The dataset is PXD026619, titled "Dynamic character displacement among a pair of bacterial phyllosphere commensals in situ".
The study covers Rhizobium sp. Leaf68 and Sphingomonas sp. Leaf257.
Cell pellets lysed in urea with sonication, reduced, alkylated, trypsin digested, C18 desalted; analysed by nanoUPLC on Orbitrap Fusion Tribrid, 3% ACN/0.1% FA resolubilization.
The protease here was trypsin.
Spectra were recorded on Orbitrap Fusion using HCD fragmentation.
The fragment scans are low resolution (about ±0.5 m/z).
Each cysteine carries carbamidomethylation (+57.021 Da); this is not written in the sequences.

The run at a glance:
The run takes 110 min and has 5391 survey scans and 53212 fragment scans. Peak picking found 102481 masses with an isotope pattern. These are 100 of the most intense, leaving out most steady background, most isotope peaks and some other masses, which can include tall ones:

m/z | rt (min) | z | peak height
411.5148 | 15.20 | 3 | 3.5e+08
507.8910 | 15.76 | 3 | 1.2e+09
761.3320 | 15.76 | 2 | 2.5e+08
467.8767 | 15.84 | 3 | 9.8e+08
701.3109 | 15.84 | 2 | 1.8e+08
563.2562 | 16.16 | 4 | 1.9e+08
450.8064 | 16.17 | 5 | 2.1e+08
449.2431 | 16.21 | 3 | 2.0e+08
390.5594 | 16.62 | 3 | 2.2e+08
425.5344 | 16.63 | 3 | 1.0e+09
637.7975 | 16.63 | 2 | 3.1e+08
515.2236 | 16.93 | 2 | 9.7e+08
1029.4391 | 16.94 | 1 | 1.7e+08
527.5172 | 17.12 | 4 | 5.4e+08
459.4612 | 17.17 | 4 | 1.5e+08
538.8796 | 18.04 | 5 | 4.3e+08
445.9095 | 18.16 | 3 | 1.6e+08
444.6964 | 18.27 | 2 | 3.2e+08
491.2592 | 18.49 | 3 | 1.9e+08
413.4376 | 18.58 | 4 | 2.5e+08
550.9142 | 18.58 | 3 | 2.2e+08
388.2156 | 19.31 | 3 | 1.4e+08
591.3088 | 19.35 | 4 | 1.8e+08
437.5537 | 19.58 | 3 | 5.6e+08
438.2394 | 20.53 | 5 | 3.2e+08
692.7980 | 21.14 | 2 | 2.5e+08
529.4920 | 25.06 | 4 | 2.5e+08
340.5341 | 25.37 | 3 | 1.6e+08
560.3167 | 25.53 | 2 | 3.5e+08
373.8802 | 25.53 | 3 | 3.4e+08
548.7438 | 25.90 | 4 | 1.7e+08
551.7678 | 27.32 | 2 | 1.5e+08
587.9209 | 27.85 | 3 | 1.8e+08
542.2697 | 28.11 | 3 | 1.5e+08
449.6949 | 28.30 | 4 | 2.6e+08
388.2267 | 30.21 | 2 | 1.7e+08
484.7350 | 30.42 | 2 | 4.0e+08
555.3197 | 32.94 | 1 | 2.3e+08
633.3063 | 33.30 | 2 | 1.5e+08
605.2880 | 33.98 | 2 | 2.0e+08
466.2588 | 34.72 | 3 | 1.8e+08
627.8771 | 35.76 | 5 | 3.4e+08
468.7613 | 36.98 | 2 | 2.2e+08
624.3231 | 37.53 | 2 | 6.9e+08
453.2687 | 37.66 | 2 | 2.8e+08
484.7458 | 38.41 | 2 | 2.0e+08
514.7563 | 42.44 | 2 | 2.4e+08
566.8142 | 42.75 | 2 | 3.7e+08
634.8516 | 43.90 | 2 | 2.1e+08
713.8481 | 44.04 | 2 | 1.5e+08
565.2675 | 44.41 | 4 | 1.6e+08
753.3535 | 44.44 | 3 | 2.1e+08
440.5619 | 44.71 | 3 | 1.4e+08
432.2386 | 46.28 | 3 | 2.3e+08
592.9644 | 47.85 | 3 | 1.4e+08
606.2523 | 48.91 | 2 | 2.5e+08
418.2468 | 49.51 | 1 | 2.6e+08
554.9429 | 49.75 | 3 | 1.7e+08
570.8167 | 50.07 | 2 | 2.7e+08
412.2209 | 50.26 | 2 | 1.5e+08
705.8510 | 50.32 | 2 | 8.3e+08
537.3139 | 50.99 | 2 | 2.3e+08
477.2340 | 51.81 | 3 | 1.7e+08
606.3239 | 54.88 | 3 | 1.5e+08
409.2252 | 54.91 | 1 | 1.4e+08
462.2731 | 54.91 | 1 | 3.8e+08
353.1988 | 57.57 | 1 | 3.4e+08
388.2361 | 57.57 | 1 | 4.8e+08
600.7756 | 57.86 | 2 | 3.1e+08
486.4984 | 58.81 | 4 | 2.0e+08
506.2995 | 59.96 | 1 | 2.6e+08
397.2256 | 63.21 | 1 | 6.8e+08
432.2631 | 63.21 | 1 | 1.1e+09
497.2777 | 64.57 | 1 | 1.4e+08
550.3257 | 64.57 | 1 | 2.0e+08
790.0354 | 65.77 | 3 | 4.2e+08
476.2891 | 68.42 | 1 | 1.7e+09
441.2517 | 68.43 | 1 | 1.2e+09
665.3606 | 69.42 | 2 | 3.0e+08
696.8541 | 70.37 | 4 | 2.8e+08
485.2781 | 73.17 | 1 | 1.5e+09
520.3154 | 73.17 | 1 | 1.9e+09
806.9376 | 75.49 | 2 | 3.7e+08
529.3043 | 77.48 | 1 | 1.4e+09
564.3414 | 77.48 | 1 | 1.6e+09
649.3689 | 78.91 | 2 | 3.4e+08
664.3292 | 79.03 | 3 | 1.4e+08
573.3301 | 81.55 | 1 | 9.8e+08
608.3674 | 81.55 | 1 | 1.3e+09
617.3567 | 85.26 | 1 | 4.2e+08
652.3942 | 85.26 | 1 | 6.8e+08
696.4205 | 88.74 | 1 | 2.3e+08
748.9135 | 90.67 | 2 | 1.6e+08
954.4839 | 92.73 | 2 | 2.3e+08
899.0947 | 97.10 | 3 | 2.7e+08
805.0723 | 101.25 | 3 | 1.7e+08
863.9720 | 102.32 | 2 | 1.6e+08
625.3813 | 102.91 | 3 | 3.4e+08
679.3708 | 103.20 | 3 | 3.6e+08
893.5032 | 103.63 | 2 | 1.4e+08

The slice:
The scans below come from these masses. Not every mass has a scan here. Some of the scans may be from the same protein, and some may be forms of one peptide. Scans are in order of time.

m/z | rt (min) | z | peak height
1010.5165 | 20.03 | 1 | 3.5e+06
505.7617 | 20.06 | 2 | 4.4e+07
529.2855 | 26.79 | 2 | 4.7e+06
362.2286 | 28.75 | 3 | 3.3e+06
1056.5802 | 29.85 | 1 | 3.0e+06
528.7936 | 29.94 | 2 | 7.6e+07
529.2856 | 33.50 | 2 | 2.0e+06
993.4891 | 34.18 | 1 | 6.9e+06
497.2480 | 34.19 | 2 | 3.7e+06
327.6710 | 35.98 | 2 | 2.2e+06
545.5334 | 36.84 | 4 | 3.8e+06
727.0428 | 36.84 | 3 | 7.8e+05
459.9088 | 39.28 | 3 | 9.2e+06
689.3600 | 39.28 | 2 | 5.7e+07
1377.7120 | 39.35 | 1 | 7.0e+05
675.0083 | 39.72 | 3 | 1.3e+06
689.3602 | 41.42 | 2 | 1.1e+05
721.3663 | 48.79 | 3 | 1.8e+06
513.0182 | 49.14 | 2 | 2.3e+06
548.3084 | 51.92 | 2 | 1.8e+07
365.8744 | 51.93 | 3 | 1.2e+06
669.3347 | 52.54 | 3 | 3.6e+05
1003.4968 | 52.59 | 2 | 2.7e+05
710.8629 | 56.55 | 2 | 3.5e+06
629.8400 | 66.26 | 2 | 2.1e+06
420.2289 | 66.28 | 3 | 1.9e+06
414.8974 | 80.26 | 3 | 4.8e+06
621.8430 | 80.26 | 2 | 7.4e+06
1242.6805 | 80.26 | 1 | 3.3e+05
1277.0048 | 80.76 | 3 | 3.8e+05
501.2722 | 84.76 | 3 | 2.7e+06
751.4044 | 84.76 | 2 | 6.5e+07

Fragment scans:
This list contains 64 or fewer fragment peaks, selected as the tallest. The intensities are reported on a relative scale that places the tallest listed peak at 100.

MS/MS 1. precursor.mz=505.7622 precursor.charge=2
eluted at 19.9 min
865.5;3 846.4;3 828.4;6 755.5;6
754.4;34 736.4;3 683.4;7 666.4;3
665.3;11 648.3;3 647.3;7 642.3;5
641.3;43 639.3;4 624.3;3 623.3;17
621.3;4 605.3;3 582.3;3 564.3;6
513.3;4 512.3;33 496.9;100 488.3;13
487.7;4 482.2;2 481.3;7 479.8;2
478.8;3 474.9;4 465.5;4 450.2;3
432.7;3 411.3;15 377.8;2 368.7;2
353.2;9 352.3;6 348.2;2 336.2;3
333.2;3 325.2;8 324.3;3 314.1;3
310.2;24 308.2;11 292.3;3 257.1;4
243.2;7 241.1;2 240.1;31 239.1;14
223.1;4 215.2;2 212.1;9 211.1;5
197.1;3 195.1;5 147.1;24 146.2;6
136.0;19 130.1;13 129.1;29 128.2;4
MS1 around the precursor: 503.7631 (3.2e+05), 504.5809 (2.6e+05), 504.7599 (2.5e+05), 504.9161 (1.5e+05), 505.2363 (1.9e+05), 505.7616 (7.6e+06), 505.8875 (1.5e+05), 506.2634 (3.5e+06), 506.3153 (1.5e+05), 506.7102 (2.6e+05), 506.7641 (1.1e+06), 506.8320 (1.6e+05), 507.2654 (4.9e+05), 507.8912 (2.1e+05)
Fragment matches: 147.1 y1 | 310.2 y2 | 411.3 y3 | 512.3 y4 | 641.3 y5 | 754.4 y6 | 377.8 y6(2+) | 257.1 b2 | 129.1 y1-H2O | 292.3 y2-H2O | 623.3 y5-H2O | 736.4 y6-H2O | 865.5 y7-NH3 | 239.1 b2-H2O | 240.1 b2-NH3 | 352.3 b3-H2O | 353.2 b3-NH3 | 481.3 b4-H2O | 582.3 b5-H2O | 683.4 b6-H2O | 846.4 b7-H2O | 496.9 p-H2O(2+) | 136.0 imm. Y | 513.3 y4 13C | 642.3 y5 13C | 755.5 y6 13C
Top candidate: QQIETTYK - 99%

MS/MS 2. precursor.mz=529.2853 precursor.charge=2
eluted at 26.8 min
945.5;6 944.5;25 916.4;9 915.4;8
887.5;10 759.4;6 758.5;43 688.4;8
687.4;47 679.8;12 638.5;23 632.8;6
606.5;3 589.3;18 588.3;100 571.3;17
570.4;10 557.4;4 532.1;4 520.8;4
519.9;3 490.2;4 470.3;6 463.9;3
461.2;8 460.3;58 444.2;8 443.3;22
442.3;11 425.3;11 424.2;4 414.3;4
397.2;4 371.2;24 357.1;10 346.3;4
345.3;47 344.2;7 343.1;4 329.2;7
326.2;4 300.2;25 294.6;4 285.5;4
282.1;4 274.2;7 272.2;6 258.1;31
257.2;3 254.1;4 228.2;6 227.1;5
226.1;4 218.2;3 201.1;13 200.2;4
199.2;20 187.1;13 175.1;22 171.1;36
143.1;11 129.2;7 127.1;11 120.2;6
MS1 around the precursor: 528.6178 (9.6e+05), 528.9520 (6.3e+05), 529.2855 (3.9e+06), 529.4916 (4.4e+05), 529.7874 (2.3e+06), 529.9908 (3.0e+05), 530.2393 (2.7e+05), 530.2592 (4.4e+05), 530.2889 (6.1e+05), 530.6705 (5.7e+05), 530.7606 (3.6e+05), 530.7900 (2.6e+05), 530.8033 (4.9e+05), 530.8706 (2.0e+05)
Fragment matches: 175.1 y1 | 274.2 y2 | 345.3 y3 | 460.3 y4 | 588.3 y5 | 687.4 y6 | 344.2 y6(2+) | 758.5 y7 | 887.5 y8 | 944.5 y9 | 171.1 b2 | 300.2 b3 | 371.2 b4 | 470.3 b5 | 257.2 y2-NH3 | 443.3 y4-NH3 | 571.3 y5-NH3 | 282.1 b3-H2O | 143.1 a2 | 272.2 a3 | 442.3 y4-H2O or a5 | 570.4 a6 or y5-H2O | 444.2 y4-NH3 13C | 461.2 y4 13C | 589.3 y5 13C | 688.4 y6 13C | 759.4 y7 13C | 945.5 y9 13C
Top candidate: LGEAVQN[Deamidated]AVR - 95%

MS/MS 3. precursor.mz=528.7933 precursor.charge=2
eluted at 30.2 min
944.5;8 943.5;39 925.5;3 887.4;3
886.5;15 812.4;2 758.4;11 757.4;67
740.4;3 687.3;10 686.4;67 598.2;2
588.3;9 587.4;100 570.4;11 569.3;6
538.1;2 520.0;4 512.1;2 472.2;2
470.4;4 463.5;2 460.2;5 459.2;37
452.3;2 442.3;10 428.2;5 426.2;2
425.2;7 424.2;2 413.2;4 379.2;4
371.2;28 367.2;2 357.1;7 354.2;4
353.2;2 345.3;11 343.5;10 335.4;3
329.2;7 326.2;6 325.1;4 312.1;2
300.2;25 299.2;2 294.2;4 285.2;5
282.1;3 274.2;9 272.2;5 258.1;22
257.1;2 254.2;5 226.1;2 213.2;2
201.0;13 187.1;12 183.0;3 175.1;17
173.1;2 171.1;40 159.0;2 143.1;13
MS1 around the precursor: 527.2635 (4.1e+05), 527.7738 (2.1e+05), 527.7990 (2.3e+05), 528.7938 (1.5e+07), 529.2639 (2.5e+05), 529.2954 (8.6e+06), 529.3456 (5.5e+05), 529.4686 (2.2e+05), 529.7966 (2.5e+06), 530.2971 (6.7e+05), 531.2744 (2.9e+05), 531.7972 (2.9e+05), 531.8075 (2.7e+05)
Compared with scan 2, the neutral mass is about 0.98 Da lighter. Recurring here: that scan's b2, b3, b4, b5, y1, y2 and y3.
Fragment matches: 175.1 y1 | 274.2 y2 | 345.3 y3 | 459.2 y4 | 587.4 y5 | 294.2 y5(2+) | 686.4 y6 | 757.4 y7 | 379.2 y7(2+) | 886.5 y8 | 943.5 y9 | 171.1 b2 | 300.2 b3 | 371.2 b4 | 470.4 b5 | 257.1 y2-NH3 | 569.3 y5-H2O | 740.4 y7-NH3 | 925.5 y9-H2O | 282.1 b3-H2O | 353.2 b4-H2O | 143.1 a2 | 272.2 a3 | 442.3 a5 or y4-NH3 | 570.4 y5-NH3 or a6 | 460.2 y4 13C | 588.3 y5 13C | 687.3 y6 13C | 758.4 y7 13C | 887.4 y8 13C | 944.5 y9 13C
Top candidate: LGEAVQNAVR - 99%

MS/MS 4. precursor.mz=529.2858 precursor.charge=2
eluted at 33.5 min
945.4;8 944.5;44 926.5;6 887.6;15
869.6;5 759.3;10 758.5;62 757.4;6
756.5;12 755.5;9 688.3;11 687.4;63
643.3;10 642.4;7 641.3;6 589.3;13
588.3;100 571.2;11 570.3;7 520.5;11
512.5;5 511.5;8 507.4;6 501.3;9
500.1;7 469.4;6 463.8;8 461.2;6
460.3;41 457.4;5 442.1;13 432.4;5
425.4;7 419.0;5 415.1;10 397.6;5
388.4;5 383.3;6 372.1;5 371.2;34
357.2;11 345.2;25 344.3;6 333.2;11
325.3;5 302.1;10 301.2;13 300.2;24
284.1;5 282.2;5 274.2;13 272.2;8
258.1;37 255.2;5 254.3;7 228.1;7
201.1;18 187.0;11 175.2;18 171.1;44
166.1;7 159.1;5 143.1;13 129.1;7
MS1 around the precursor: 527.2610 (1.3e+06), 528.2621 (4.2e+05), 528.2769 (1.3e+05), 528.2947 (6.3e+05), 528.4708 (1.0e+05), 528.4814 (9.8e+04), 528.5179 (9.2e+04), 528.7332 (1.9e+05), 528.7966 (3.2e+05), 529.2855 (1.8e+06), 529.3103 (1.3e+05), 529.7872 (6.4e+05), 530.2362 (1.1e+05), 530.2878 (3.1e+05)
The same precursor as scan 2, but 7 min later. The peaks in common include that scan's y3, y4, y5, y6, y6(2+), y7, y8 and y9.
Fragment matches: 175.2 y1 | 274.2 y2 | 345.2 y3 | 460.3 y4 | 588.3 y5 | 687.4 y6 | 344.3 y6(2+) | 758.5 y7 | 887.6 y8 | 944.5 y9 | 171.1 b2 | 300.2 b3 | 371.2 b4 | 571.2 y5-NH3 | 926.5 y9-H2O | 282.2 b3-H2O | 143.1 a2 | 272.2 a3 | 520.5 p-H2O(2+) | 372.1 b4 13C | 461.2 y4 13C | 589.3 y5 13C | 688.3 y6 13C | 945.4 y9 13C
Top candidate: LGEAVQN[Deamidated]AVR - 98%

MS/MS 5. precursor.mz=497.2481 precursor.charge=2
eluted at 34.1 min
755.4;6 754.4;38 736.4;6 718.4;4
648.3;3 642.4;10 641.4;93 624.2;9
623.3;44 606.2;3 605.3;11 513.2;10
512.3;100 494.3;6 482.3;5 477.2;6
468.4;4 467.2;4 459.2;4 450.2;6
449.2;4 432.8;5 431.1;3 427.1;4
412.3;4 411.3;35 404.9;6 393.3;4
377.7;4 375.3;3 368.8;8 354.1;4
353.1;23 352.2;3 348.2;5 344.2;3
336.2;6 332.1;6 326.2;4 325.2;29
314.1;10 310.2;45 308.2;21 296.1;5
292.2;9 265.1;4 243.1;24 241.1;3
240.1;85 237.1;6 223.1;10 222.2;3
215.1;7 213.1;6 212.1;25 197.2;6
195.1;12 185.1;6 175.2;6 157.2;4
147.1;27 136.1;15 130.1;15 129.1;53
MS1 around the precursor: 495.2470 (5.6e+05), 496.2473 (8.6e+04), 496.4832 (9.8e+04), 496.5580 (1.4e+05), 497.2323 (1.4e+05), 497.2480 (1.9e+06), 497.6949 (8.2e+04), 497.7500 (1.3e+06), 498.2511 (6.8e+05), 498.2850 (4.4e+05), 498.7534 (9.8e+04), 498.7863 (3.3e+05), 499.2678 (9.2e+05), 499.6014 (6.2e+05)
Relative to scan 1, this peptide measures about 17.03 Da lighter. The peaks in common include scan 1's y1, y2, y3, y4, y5 and y6. Moved by the same mass: scan 1's b2 to 240.1.
Fragment matches: 147.1 y1 | 310.2 y2 | 411.3 y3 | 512.3 y4 | 641.4 y5 | 754.4 y6 | 240.1 b2 | 353.1 b3 | 482.3 b4 | 129.1 y1-H2O | 292.2 y2-H2O | 393.3 y3-H2O | 494.3 y4-H2O | 736.4 y6-H2O | 368.8 y6-H2O(2+) | 223.1 b2-NH3 | 336.2 b3-NH3 | 212.1 a2 | 325.2 a3 | 136.1 imm. Y | 354.1 b3 13C | 412.3 y3 13C | 513.2 y4 13C | 642.4 y5 13C | 755.4 y6 13C
Top candidate: [Gln->pyro-Glu]-QQIETTYK - 99%

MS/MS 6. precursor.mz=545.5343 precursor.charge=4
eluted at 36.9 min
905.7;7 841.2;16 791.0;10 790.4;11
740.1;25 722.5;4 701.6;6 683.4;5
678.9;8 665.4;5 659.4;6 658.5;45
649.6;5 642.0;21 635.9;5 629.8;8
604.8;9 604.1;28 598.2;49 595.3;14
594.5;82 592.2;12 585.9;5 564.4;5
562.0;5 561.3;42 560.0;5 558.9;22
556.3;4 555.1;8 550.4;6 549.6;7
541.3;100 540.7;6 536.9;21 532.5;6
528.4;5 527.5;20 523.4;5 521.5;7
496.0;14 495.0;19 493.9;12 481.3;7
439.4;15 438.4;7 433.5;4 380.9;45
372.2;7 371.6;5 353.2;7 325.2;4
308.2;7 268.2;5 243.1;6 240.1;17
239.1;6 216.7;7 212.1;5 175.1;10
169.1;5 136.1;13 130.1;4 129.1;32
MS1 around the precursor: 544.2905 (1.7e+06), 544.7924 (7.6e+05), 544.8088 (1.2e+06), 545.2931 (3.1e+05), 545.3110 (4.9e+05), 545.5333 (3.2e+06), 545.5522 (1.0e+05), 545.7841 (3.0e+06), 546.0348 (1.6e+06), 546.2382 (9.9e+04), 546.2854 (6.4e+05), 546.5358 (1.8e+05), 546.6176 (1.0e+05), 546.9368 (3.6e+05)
Fragment matches: 175.1 y1 | 561.3 y4 | 380.9 y6(2+) | 495.0 y8(2+) | 558.9 y9(2+) | 594.5 y10(2+) | 658.5 y11(2+) | 439.4 y11(3+) | 740.1 y12(2+) | 493.9 y12(3+) | 790.4 y13(2+) | 527.5 y13(3+) | 841.2 y14(2+) | 905.7 y15(2+) | 604.1 y15(3+) | 642.0 y16(3+) | 129.1 b2(2+) | 532.5 b9(2+) | 239.1 b2-H2O | 240.1 b2-NH3 | 353.2 b3-NH3 | 481.3 b4-H2O | 683.4 b6-H2O | 541.3 p-H2O(4+) | 136.1 imm. Y
Top candidate: QQIETTYKAQLDQAETRR - 99%

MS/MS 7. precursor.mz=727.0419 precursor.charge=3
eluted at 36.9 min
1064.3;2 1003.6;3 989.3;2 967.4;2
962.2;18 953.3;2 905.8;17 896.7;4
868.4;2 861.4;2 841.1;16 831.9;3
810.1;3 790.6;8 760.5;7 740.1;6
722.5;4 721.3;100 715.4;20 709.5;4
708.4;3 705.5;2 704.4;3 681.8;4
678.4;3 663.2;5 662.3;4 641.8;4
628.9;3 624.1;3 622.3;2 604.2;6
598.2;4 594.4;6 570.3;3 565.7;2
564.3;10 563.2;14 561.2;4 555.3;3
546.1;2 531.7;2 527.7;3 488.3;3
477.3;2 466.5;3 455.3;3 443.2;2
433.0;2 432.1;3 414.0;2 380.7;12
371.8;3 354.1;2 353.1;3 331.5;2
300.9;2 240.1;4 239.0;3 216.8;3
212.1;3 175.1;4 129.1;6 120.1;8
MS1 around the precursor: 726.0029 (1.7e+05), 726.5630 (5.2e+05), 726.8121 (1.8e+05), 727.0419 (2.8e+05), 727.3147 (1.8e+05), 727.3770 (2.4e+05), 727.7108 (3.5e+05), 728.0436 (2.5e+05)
Same neutral mass as scan 6, in a different charge state and at about the same time. Recurring here: that scan's y1, y4, y6(2+), y10(2+), y12(2+), y13(2+), y14(2+) and y15(2+).
Fragment matches: 175.1 y1 | 432.1 y3 | 561.2 y4 | 760.5 y6 | 380.7 y6(2+) | 594.4 y10(2+) | 740.1 y12(2+) | 790.6 y13(2+) | 841.1 y14(2+) | 905.8 y15(2+) | 962.2 y16(2+) | 239.0 b2-H2O | 353.1 b3-NH3 | 721.3 p-H2O(3+)
Top candidate: QQIETTYKAQLDQAETRR - 99%

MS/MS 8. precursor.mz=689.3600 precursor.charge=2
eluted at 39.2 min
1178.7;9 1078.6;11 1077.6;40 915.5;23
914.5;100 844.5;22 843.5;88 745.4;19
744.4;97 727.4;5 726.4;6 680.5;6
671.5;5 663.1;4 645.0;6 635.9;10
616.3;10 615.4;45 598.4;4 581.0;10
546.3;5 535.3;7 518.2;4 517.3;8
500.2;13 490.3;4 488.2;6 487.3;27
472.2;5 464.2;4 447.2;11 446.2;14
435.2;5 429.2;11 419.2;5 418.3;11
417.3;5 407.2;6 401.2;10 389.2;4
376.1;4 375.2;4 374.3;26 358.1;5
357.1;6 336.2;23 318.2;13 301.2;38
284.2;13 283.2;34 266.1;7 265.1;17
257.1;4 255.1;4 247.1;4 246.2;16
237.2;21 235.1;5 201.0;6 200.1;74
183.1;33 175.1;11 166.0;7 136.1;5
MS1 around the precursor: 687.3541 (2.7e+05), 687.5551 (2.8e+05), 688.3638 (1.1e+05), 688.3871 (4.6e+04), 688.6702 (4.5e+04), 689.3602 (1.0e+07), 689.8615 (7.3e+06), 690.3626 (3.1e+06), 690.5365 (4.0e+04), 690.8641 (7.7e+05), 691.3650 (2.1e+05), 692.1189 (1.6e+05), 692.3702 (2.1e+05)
Fragment matches: 175.1 y1 | 246.2 y2 | 374.3 y3 | 487.3 y4 | 615.4 y5 | 744.4 y6 | 843.5 y7 | 914.5 y8 | 1077.6 y9 | 1178.7 y10 | 200.1 b2 | 301.2 b3 | 464.2 b4 | 535.3 b5 | 357.1 y3-NH3 | 598.4 y5-NH3 | 726.4 y6-H2O | 581.0 y10-H2O(2+) | 183.1 b2-NH3 | 283.2 b3-H2O | 446.2 b4-H2O | 517.3 b5-H2O | 680.5 p-H2O(2+) | 136.1 imm. Y | 375.2 y3 13C | 488.2 y4 13C | 844.5 y7 13C | 915.5 y8 13C | 1078.6 y9 13C
Top candidate: AQTYAVEQIQAR - 99%

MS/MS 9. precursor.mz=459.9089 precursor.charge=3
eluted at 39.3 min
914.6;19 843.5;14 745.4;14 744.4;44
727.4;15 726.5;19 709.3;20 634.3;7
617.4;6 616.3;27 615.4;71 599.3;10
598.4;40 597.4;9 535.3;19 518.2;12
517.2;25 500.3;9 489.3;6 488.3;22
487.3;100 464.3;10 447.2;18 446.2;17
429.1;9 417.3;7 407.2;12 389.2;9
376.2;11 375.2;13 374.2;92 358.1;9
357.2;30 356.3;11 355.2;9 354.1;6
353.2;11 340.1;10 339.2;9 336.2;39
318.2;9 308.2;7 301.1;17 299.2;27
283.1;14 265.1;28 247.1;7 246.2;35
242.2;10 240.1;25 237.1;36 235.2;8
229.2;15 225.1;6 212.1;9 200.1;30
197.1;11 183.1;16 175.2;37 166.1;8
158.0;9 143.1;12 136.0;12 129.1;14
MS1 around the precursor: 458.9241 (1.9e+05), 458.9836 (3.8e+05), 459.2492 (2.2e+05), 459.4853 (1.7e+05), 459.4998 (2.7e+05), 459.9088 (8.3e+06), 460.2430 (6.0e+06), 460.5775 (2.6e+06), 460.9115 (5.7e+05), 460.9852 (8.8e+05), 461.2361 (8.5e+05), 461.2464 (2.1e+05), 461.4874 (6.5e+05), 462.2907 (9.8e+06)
Same neutral mass as scan 8, at another charge and at about the same time. Recurring here: scan 8's y1, y2, y3, y4, y5, y6, y7 and y8.
Fragment matches: 175.2 y1 | 246.2 y2 | 374.2 y3 | 487.3 y4 | 615.4 y5 | 308.2 y5(2+) | 744.4 y6 | 843.5 y7 | 914.6 y8 | 200.1 b2 | 301.1 b3 | 464.3 b4 | 535.3 b5 | 634.3 b6 | 229.2 y2-NH3 | 356.3 y3-H2O | 357.2 y3-NH3 | 597.4 y5-H2O | 598.4 y5-NH3 | 183.1 b2-NH3 | 447.2 b4-NH3 | 517.2 b5-H2O | 446.2 b8(2+) or b4-H2O | 136.0 imm. Y | 358.1 y3-NH3 13C | 375.2 y3 13C | 488.3 y4 13C | 599.3 y5-NH3 13C
Top candidate: AQTYAVEQIQAR - 99%

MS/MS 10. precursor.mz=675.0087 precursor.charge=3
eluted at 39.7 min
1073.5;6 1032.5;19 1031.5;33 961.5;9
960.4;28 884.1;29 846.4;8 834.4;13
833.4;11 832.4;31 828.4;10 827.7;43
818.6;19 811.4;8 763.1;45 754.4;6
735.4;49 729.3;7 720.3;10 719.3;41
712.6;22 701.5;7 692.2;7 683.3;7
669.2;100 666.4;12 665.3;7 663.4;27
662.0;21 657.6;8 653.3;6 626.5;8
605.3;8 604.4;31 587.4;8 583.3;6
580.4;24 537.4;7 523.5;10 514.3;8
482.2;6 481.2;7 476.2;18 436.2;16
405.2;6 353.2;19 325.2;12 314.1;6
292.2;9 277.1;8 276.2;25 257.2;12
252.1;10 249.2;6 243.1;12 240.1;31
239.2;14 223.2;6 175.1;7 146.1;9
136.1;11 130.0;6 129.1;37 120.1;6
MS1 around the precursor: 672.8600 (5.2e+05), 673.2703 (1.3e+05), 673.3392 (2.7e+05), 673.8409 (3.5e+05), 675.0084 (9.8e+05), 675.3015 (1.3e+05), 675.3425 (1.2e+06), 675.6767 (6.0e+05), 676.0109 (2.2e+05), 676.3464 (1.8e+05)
Relative to scan 7, this peptide measures about 156.10 Da lighter. Shared peaks include scan 7's y1. Shifted by that mass, divided by the ion's charge: scan 7's y3 to 276.2 (y2 here), y4 to 405.2 (y3 here), y6 to 604.4 (y5 here), y12(2+) to 662.0 (y11(2+) here), y13(2+) to 712.6 (y12(2+) here).
Fragment matches: 175.1 y1 | 276.2 y2 | 405.2 y3 | 476.2 y4 | 604.4 y5 | 719.3 y6 | 832.4 y7 | 960.4 y8 | 1031.5 y9 | 580.4 y10(2+) | 662.0 y11(2+) | 712.6 y12(2+) | 763.1 y13(2+) | 827.7 y14(2+) | 884.1 y15(2+) | 257.2 b2 | 129.1 b2(2+) | 818.6 y14-H2O(2+) | 240.1 b2-NH3 | 353.2 b3-NH3 | 583.3 b5-NH3 | 683.3 b6-H2O | 846.4 b7-H2O | 669.2 p-H2O(3+) | 136.1 imm. Y | 605.3 y5 13C | 720.3 y6 13C | 833.4 y7 13C | 961.5 y8 13C | 1032.5 y9 13C
Top candidate: QQIETTYKAQLDQAETR - 99%

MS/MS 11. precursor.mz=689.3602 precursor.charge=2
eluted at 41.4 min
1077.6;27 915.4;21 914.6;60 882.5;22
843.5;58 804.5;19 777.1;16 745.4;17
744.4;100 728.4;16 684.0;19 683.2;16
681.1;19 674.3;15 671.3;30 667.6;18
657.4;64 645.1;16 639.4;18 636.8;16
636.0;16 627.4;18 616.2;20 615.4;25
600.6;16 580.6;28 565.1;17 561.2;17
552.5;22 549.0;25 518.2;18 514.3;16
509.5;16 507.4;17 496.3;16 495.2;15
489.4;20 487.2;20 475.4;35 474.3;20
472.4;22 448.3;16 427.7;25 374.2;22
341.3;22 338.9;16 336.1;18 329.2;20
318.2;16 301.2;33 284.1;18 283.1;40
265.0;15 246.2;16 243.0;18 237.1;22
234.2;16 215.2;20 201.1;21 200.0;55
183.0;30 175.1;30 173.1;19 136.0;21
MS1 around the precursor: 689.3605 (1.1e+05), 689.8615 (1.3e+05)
The same precursor as scan 8, but 2 min later. The peaks in common include scan 8's y2, y3, y4, y5, y6, y7, y8 and y9.
Fragment matches: 175.1 y1 | 246.2 y2 | 374.2 y3 | 487.2 y4 | 615.4 y5 | 744.4 y6 | 843.5 y7 | 914.6 y8 | 1077.6 y9 | 200.0 b2 | 301.2 b3 | 183.0 b2-NH3 | 283.1 b3-H2O | 518.2 b5-NH3 | 136.0 imm. Y | 915.4 y8 13C
Top candidate: AQTYAVEQIQAR - 99%

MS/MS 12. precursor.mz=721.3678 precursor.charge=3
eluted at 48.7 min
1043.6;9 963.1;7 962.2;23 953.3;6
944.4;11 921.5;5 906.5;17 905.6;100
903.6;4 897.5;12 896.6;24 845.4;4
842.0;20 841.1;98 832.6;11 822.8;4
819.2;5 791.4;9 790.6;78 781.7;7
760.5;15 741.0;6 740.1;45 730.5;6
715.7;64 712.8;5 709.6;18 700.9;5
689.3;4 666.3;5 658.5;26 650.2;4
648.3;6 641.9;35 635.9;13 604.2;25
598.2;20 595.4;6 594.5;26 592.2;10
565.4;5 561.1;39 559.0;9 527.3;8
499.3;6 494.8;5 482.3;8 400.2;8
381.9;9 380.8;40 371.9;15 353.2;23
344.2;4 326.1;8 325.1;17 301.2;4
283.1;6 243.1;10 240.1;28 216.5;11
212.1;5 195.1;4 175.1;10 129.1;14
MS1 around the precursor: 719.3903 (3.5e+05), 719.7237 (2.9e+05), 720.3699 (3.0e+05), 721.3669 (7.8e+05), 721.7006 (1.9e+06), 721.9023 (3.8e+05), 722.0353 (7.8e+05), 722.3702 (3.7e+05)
Relative to scan 7, this peptide measures about 17.02 Da lighter. The peaks in common include that scan's y6, y6(2+), y10(2+), y12(2+), y13(2+), y14(2+), y15(2+) and y16(2+).
Fragment matches: 175.1 y1 | 216.5 y3(2+) | 760.5 y6 | 380.8 y6(2+) | 494.8 y8(2+) | 559.0 y9(2+) | 594.5 y10(2+) | 658.5 y11(2+) | 740.1 y12(2+) | 790.6 y13(2+) | 841.1 y14(2+) | 905.6 y15(2+) | 604.2 y15(3+) | 962.2 y16(2+) | 641.9 y16(3+) | 240.1 b2 | 353.2 b3 | 482.3 b4 | 896.6 y15-H2O(2+) | 666.3 b6-H2O | 212.1 a2 | 325.1 a3 | 561.1 y4 or y14(3+) | 715.7 p-H2O(3+)
Top candidate: [Gln->pyro-Glu]-QQIETTYKAQLDQAETRR - 99%

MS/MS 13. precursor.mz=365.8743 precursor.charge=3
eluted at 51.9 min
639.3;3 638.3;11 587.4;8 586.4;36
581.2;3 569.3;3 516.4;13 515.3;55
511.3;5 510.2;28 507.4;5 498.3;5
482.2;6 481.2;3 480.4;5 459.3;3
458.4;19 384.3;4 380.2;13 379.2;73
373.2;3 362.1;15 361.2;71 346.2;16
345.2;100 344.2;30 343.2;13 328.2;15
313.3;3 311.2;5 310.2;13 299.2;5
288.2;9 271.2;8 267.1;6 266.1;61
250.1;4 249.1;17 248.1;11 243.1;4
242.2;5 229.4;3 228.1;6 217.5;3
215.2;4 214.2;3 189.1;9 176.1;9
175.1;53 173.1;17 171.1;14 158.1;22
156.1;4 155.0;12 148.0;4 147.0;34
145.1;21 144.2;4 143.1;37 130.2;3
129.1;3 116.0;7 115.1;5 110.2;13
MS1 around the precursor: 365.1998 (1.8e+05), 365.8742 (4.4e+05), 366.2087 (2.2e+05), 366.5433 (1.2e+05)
Fragment matches: 175.1 y1 | 288.2 y2 | 345.2 y3 | 173.1 y3(2+) | 458.4 y4 | 515.3 y5 | 586.4 y6 | 266.1 b2 | 379.2 b3 | 510.2 b4 | 581.2 b5 | 638.3 b6 | 158.1 y1-NH3 | 271.2 y2-NH3 | 328.2 y3-NH3 | 248.1 b2-H2O | 249.1 b2-NH3 | 361.2 b3-H2O | 380.2 b3 13C | 459.3 y4 13C | 511.3 b4 13C | 516.4 y5 13C | 587.4 y6 13C | 639.3 b6 13C
Top candidate: HQLMAGLGLR - 99%

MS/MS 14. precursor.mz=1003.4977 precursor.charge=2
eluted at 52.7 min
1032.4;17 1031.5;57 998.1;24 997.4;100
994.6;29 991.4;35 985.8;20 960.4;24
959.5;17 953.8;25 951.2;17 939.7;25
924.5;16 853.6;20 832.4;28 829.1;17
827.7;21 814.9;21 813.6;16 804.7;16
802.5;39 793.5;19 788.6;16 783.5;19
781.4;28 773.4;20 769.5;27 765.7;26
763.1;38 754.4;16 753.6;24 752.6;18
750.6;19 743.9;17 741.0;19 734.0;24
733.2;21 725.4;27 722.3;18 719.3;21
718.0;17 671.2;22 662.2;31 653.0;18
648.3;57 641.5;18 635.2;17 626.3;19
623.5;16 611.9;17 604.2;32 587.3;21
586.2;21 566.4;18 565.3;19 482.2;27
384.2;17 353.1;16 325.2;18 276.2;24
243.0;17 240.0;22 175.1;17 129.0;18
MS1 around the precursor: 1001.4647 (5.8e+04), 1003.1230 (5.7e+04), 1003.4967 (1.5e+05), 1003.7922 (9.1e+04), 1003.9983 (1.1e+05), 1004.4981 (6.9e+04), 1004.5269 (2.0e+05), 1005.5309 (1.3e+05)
Relative to scan 10, this peptide measures about 17.02 Da lighter. The peaks in common include scan 10's y2, y5, y6, y7, y8, y9, y11(2+) and y13(2+). Shifted by that mass: scan 10's b2 to 240.0.
Fragment matches: 175.1 y1 | 276.2 y2 | 604.2 y5 | 719.3 y6 | 832.4 y7 | 960.4 y8 | 1031.5 y9 | 662.2 y11(2+) | 763.1 y13(2+) | 240.0 b2 | 353.1 b3 | 482.2 b4 | 325.2 a3 | 994.6 p-H2O(2+) | 1032.4 y9 13C
Top candidate: [Gln->pyro-Glu]-QQIETTYKAQLDQAETR - 99%

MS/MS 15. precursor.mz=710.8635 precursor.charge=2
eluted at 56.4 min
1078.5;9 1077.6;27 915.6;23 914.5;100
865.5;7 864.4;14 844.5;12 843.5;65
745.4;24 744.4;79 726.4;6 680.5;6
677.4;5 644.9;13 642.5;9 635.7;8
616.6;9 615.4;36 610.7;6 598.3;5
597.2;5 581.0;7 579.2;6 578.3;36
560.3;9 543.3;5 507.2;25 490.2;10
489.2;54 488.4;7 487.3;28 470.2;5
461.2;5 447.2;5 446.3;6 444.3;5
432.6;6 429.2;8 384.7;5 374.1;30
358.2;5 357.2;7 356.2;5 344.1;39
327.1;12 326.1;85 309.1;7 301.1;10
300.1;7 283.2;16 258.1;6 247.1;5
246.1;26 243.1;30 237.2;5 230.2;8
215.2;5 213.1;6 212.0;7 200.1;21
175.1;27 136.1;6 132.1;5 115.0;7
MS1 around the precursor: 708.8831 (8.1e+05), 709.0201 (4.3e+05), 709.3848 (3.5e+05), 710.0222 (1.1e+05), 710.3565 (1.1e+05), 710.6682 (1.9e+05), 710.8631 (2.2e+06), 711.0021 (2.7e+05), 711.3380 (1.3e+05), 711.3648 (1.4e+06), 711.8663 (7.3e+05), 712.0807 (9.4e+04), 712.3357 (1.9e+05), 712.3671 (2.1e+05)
Compared with scan 11, this peptide measures about 43.01 Da heavier. Recurring here: scan 11's y2, y3, y4, y5, y6, y7, y8 and y9. Shifted by that mass: scan 11's b2 to 243.1, b3 to 344.1.
Fragment matches: 175.1 y1 | 246.1 y2 | 374.1 y3 | 487.3 y4 | 615.4 y5 | 744.4 y6 | 843.5 y7 | 914.5 y8 | 1077.6 y9 | 115.0 b1 | 243.1 b2 | 344.1 b3 | 507.2 b4 | 578.3 b5 | 677.4 b6 | 356.2 y3-H2O | 357.2 y3-NH3 | 470.2 y4-NH3 | 598.3 y5-NH3 | 726.4 y6-H2O | 644.9 y11-H2O(2+) | 326.1 b3-H2O | 489.2 b4-H2O | 560.3 b5-H2O | 215.2 a2 | 136.1 imm. Y | 488.4 y4 13C | 579.2 b5 13C | 616.6 y5 13C | 745.4 y6 13C | 844.5 y7 13C | 915.6 y8 13C | 1078.5 y9 13C
Top candidate: [Carbamyl]-AQTYAVEQIQAR - 90%

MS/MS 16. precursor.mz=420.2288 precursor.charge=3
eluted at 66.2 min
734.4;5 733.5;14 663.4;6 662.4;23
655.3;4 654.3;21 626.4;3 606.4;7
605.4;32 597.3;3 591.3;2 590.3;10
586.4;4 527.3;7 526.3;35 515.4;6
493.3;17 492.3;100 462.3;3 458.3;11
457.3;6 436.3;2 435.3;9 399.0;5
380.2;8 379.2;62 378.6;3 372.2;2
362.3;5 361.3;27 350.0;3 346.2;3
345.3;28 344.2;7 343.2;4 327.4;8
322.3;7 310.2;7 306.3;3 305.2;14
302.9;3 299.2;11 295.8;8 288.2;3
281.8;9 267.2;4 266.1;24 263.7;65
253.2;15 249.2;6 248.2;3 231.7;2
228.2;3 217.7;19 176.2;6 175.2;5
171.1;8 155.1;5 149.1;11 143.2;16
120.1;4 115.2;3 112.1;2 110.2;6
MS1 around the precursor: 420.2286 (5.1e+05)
Fragment matches: 322.3 y2 | 435.3 y3 | 492.3 y4 | 605.4 y5 | 662.4 y6 | 733.5 y7 | 266.1 b2 | 379.2 b3 | 526.3 b4 | 263.7 b4(2+) | 597.3 b5 | 299.2 b5(2+) | 654.3 b6 | 305.2 y2-NH3 | 249.2 b2-NH3 | 361.3 b3-H2O | 120.1 imm. F | 380.2 b3 13C | 436.3 y3 13C | 493.3 y4 13C | 527.3 b4 13C | 606.4 y5 13C | 655.3 b6 13C | 663.4 y6 13C | 734.4 y7 13C
Top candidate: HQLM[Oxidation]AGLGLRF - 99%

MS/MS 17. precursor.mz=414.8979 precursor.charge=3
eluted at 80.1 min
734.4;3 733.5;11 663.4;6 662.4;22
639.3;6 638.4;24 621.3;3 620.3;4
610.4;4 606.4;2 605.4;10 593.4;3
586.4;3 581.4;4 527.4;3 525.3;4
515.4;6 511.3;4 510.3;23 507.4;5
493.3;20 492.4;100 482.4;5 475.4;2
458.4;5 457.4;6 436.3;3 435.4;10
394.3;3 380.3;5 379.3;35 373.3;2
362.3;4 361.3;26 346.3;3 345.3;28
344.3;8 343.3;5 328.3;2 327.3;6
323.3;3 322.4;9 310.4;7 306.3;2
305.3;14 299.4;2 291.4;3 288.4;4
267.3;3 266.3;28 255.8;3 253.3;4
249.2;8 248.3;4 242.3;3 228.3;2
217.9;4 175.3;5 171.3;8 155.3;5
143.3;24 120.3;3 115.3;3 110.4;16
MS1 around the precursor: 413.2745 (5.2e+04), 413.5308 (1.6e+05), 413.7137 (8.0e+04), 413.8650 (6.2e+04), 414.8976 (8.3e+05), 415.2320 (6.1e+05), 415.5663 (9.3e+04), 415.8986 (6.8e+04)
Compared with scan 16, the neutral mass is about 15.99 Da lighter. Recurring here: scan 16's b2, b3, y2, y3, y4, y5, y6 and y7. Moved by the same mass: scan 16's b4 to 510.3, b5 to 581.4, b6 to 638.4.
Fragment matches: 322.4 y2 | 435.4 y3 | 492.4 y4 | 605.4 y5 | 662.4 y6 | 733.5 y7 | 266.3 b2 | 379.3 b3 | 510.3 b4 | 581.4 b5 | 638.4 b6 | 305.3 y2-NH3 | 475.4 y4-NH3 | 249.2 b2-NH3 | 361.3 b3-H2O | 620.3 b6-H2O | 380.3 b3 13C | 436.3 y3 13C | 511.3 b4 13C | 606.4 y5 13C | 639.3 b6 13C | 663.4 y6 13C
Top candidate: HQLMAGLGLRF - 99%

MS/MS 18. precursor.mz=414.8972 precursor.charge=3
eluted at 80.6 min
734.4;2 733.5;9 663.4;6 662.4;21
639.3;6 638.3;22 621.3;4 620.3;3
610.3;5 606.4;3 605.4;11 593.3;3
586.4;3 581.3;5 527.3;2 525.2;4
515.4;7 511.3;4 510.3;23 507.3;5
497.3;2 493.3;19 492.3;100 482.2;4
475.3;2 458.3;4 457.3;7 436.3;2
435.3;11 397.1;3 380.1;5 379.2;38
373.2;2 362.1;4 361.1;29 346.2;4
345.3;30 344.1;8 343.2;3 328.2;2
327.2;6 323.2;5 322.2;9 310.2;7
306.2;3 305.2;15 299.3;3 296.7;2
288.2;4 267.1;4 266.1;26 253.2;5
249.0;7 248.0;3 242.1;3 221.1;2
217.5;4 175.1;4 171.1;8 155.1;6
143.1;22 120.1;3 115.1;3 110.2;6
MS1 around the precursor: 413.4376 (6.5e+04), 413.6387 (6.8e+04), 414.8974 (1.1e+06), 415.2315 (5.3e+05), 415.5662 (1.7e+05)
Same precursor as scan 17 and at about the same time. Recurring here: that scan's b5, b6, y2, y3, y4, y5, y6 and y7.
Fragment matches: 322.2 y2 | 435.3 y3 | 492.3 y4 | 605.4 y5 | 662.4 y6 | 733.5 y7 | 266.1 b2 | 379.2 b3 | 510.3 b4 | 581.3 b5 | 638.3 b6 | 305.2 y2-NH3 | 475.3 y4-NH3 | 361.1 b3-H2O | 120.1 imm. F | 362.1 b3-H2O 13C | 380.1 b3 13C | 436.3 y3 13C | 493.3 y4 13C | 511.3 b4 13C | 606.4 y5 13C | 639.3 b6 13C | 663.4 y6 13C
Top candidate: HQLMAGLGLRF - 99%

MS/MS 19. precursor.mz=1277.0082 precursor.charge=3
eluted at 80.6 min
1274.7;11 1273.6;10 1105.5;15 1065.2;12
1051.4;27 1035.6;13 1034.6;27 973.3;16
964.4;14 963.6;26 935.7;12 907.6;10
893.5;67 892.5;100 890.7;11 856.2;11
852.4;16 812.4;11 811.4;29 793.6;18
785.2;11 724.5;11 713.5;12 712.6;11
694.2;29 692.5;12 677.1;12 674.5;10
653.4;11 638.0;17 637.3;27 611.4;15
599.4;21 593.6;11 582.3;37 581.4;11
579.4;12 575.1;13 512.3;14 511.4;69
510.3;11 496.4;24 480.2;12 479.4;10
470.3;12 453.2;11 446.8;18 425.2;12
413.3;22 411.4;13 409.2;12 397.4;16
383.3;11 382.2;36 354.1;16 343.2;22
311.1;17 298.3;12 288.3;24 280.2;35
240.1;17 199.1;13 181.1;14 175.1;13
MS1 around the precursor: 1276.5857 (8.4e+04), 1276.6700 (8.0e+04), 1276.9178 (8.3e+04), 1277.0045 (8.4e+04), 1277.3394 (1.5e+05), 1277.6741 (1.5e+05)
Fragment matches: 175.1 y1 | 343.2 y3 | 511.4 y5 | 582.3 y6 | 653.4 y7 | 724.5 y8 | 892.5 y10 | 446.8 y10(2+) | 963.6 y11 | 1034.6 y12 | 1273.6 y15 | 411.4 b4 | 510.3 b5 | 811.4 b8 | 579.4 b6-H2O | 692.5 b7-H2O | 793.6 b8-H2O | 512.3 y5 13C | 812.4 b8 13C | 893.5 y10 13C | 964.4 y11 13C | 1035.6 y12 13C
Top candidate: LVPTVSITPPANWQPGQQGQQQGAAPAAAAPAAAAPAPAR selected as M+1 - 85%

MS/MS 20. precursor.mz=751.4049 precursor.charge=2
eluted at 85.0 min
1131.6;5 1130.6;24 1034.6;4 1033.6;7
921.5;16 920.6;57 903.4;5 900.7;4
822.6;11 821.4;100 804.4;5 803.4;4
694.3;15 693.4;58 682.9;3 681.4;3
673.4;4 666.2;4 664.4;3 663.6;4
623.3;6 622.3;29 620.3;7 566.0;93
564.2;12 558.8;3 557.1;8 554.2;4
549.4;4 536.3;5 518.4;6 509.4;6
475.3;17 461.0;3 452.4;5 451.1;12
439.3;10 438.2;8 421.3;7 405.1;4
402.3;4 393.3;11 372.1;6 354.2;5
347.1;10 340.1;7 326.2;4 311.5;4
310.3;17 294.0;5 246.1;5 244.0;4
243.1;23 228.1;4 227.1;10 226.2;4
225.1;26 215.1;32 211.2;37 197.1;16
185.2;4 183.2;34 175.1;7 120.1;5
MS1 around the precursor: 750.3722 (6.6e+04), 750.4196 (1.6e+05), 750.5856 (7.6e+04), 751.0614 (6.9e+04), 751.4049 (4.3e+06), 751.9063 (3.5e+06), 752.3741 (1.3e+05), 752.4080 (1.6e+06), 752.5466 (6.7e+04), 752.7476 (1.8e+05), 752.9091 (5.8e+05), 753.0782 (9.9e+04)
Fragment matches: 175.1 y1 | 246.1 y2 | 347.1 y3 | 475.3 y4 | 622.3 y5 | 693.4 y6 | 821.4 y7 | 920.6 y8 | 1033.6 y9 | 1130.6 y10 | 566.0 y10(2+) | 243.1 b2 | 372.1 b3 | 681.4 b6 | 803.4 y7-H2O | 804.4 y7-NH3 | 903.4 y8-NH3 | 225.1 b2-H2O | 354.2 b3-H2O | 451.1 b4-H2O | 564.2 b5-H2O | 215.1 a2 | 554.2 a5 | 120.1 imm. F | 623.3 y5 13C | 694.3 y6 13C | 822.6 y7 13C | 921.5 y8 13C | 1034.6 y9 13C | 1131.6 y10 13C
Top candidate: ELEPLVQAFQTAR - 99%

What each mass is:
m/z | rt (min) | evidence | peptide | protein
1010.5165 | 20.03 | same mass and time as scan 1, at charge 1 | QQIETTYK | Outer membrane family protein (A0A147J5C9)
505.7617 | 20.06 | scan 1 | QQIETTYK | Outer membrane family protein (A0A147J5C9)
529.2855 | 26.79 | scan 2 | LGEAVQN[Deamidated]AVR | Outer membrane family protein (A0A147J5C9)
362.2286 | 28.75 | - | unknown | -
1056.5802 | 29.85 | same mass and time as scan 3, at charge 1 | LGEAVQNAVR | Outer membrane family protein (A0A147J5C9)
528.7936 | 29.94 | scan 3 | LGEAVQNAVR | Outer membrane family protein (A0A147J5C9)
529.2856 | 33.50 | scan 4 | LGEAVQN[Deamidated]AVR | Outer membrane family protein (A0A147J5C9)
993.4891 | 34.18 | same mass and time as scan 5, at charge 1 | [Gln->pyro-Glu]-QQIETTYK | Outer membrane family protein (A0A147J5C9)
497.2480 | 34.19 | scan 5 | [Gln->pyro-Glu]-QQIETTYK | Outer membrane family protein (A0A147J5C9)
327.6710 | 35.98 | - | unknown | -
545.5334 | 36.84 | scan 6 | QQIETTYKAQLDQAETRR | Outer membrane family protein (A0A147J5C9)
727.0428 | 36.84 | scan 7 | QQIETTYKAQLDQAETRR | Outer membrane family protein (A0A147J5C9)
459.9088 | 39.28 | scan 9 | AQTYAVEQIQAR | a variant or close relative of Outer membrane family protein (A0A147J5C9)
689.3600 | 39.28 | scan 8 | AQTYAVEQIQAR | a variant or close relative of Outer membrane family protein (A0A147J5C9)
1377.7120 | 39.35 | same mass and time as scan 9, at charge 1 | AQTYAVEQIQAR | a variant or close relative of Outer membrane family protein (A0A147J5C9)
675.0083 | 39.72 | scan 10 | QQIETTYKAQLDQAETR | Outer membrane family protein (A0A147J5C9)
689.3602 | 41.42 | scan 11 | AQTYAVEQIQAR | a variant or close relative of Outer membrane family protein (A0A147J5C9)
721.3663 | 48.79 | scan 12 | [Gln->pyro-Glu]-QQIETTYKAQLDQAETRR | Outer membrane family protein (A0A147J5C9)
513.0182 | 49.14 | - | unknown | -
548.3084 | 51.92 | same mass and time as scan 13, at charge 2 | HQLMAGLGLR | Porin family protein (A0ABX1UCB0)
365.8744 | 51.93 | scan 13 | HQLMAGLGLR | Porin family protein (A0ABX1UCB0)
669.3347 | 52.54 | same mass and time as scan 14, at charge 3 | [Gln->pyro-Glu]-QQIETTYKAQLDQAETR | Outer membrane family protein (A0A147J5C9)
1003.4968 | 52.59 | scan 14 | [Gln->pyro-Glu]-QQIETTYKAQLDQAETR | Outer membrane family protein (A0A147J5C9)
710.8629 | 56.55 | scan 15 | [Carbamyl]-AQTYAVEQIQAR | a variant or close relative of Outer membrane family protein (A0A147J5C9)
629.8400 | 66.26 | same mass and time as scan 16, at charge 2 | HQLM[Oxidation]AGLGLRF | Porin family protein (A0ABX1UCB0)
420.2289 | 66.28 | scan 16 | HQLM[Oxidation]AGLGLRF | Porin family protein (A0ABX1UCB0)
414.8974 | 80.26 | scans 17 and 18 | HQLMAGLGLRF | Porin family protein (A0ABX1UCB0)
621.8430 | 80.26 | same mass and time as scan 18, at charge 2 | HQLMAGLGLRF | Porin family protein (A0ABX1UCB0)
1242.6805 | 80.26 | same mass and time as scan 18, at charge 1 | HQLMAGLGLRF | Porin family protein (A0ABX1UCB0)
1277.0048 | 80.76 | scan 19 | LVPTVSITPPANWQPGQQGQQQGAAPAAAAPAAAAPAPAR selected as M+1 | a variant or close relative of Outer membrane family protein (A0A147J5C9)
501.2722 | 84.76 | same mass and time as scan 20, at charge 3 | ELEPLVQAFQTAR | Outer membrane family protein (A0A147J5C9)
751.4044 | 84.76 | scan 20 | ELEPLVQAFQTAR | Outer membrane family protein (A0A147J5C9)

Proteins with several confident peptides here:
- Scans 1, 2, 3, 4, 5, 6, 7, 8, 9, 10, 11, 12, 14, 15, 19 and 20: 7 peptides of Outer membrane family protein (NS258_15275, A0A147J5C9, Sphingomonas sanguinis) or of its close relatives.
- Scans 13, 16, 17 and 18: 2 peptides of Porin family protein (HKX05_00435, A0ABX1UCB0, Sphingomonas sanguinis). These scans cover residues 192-202 of its 202 residues.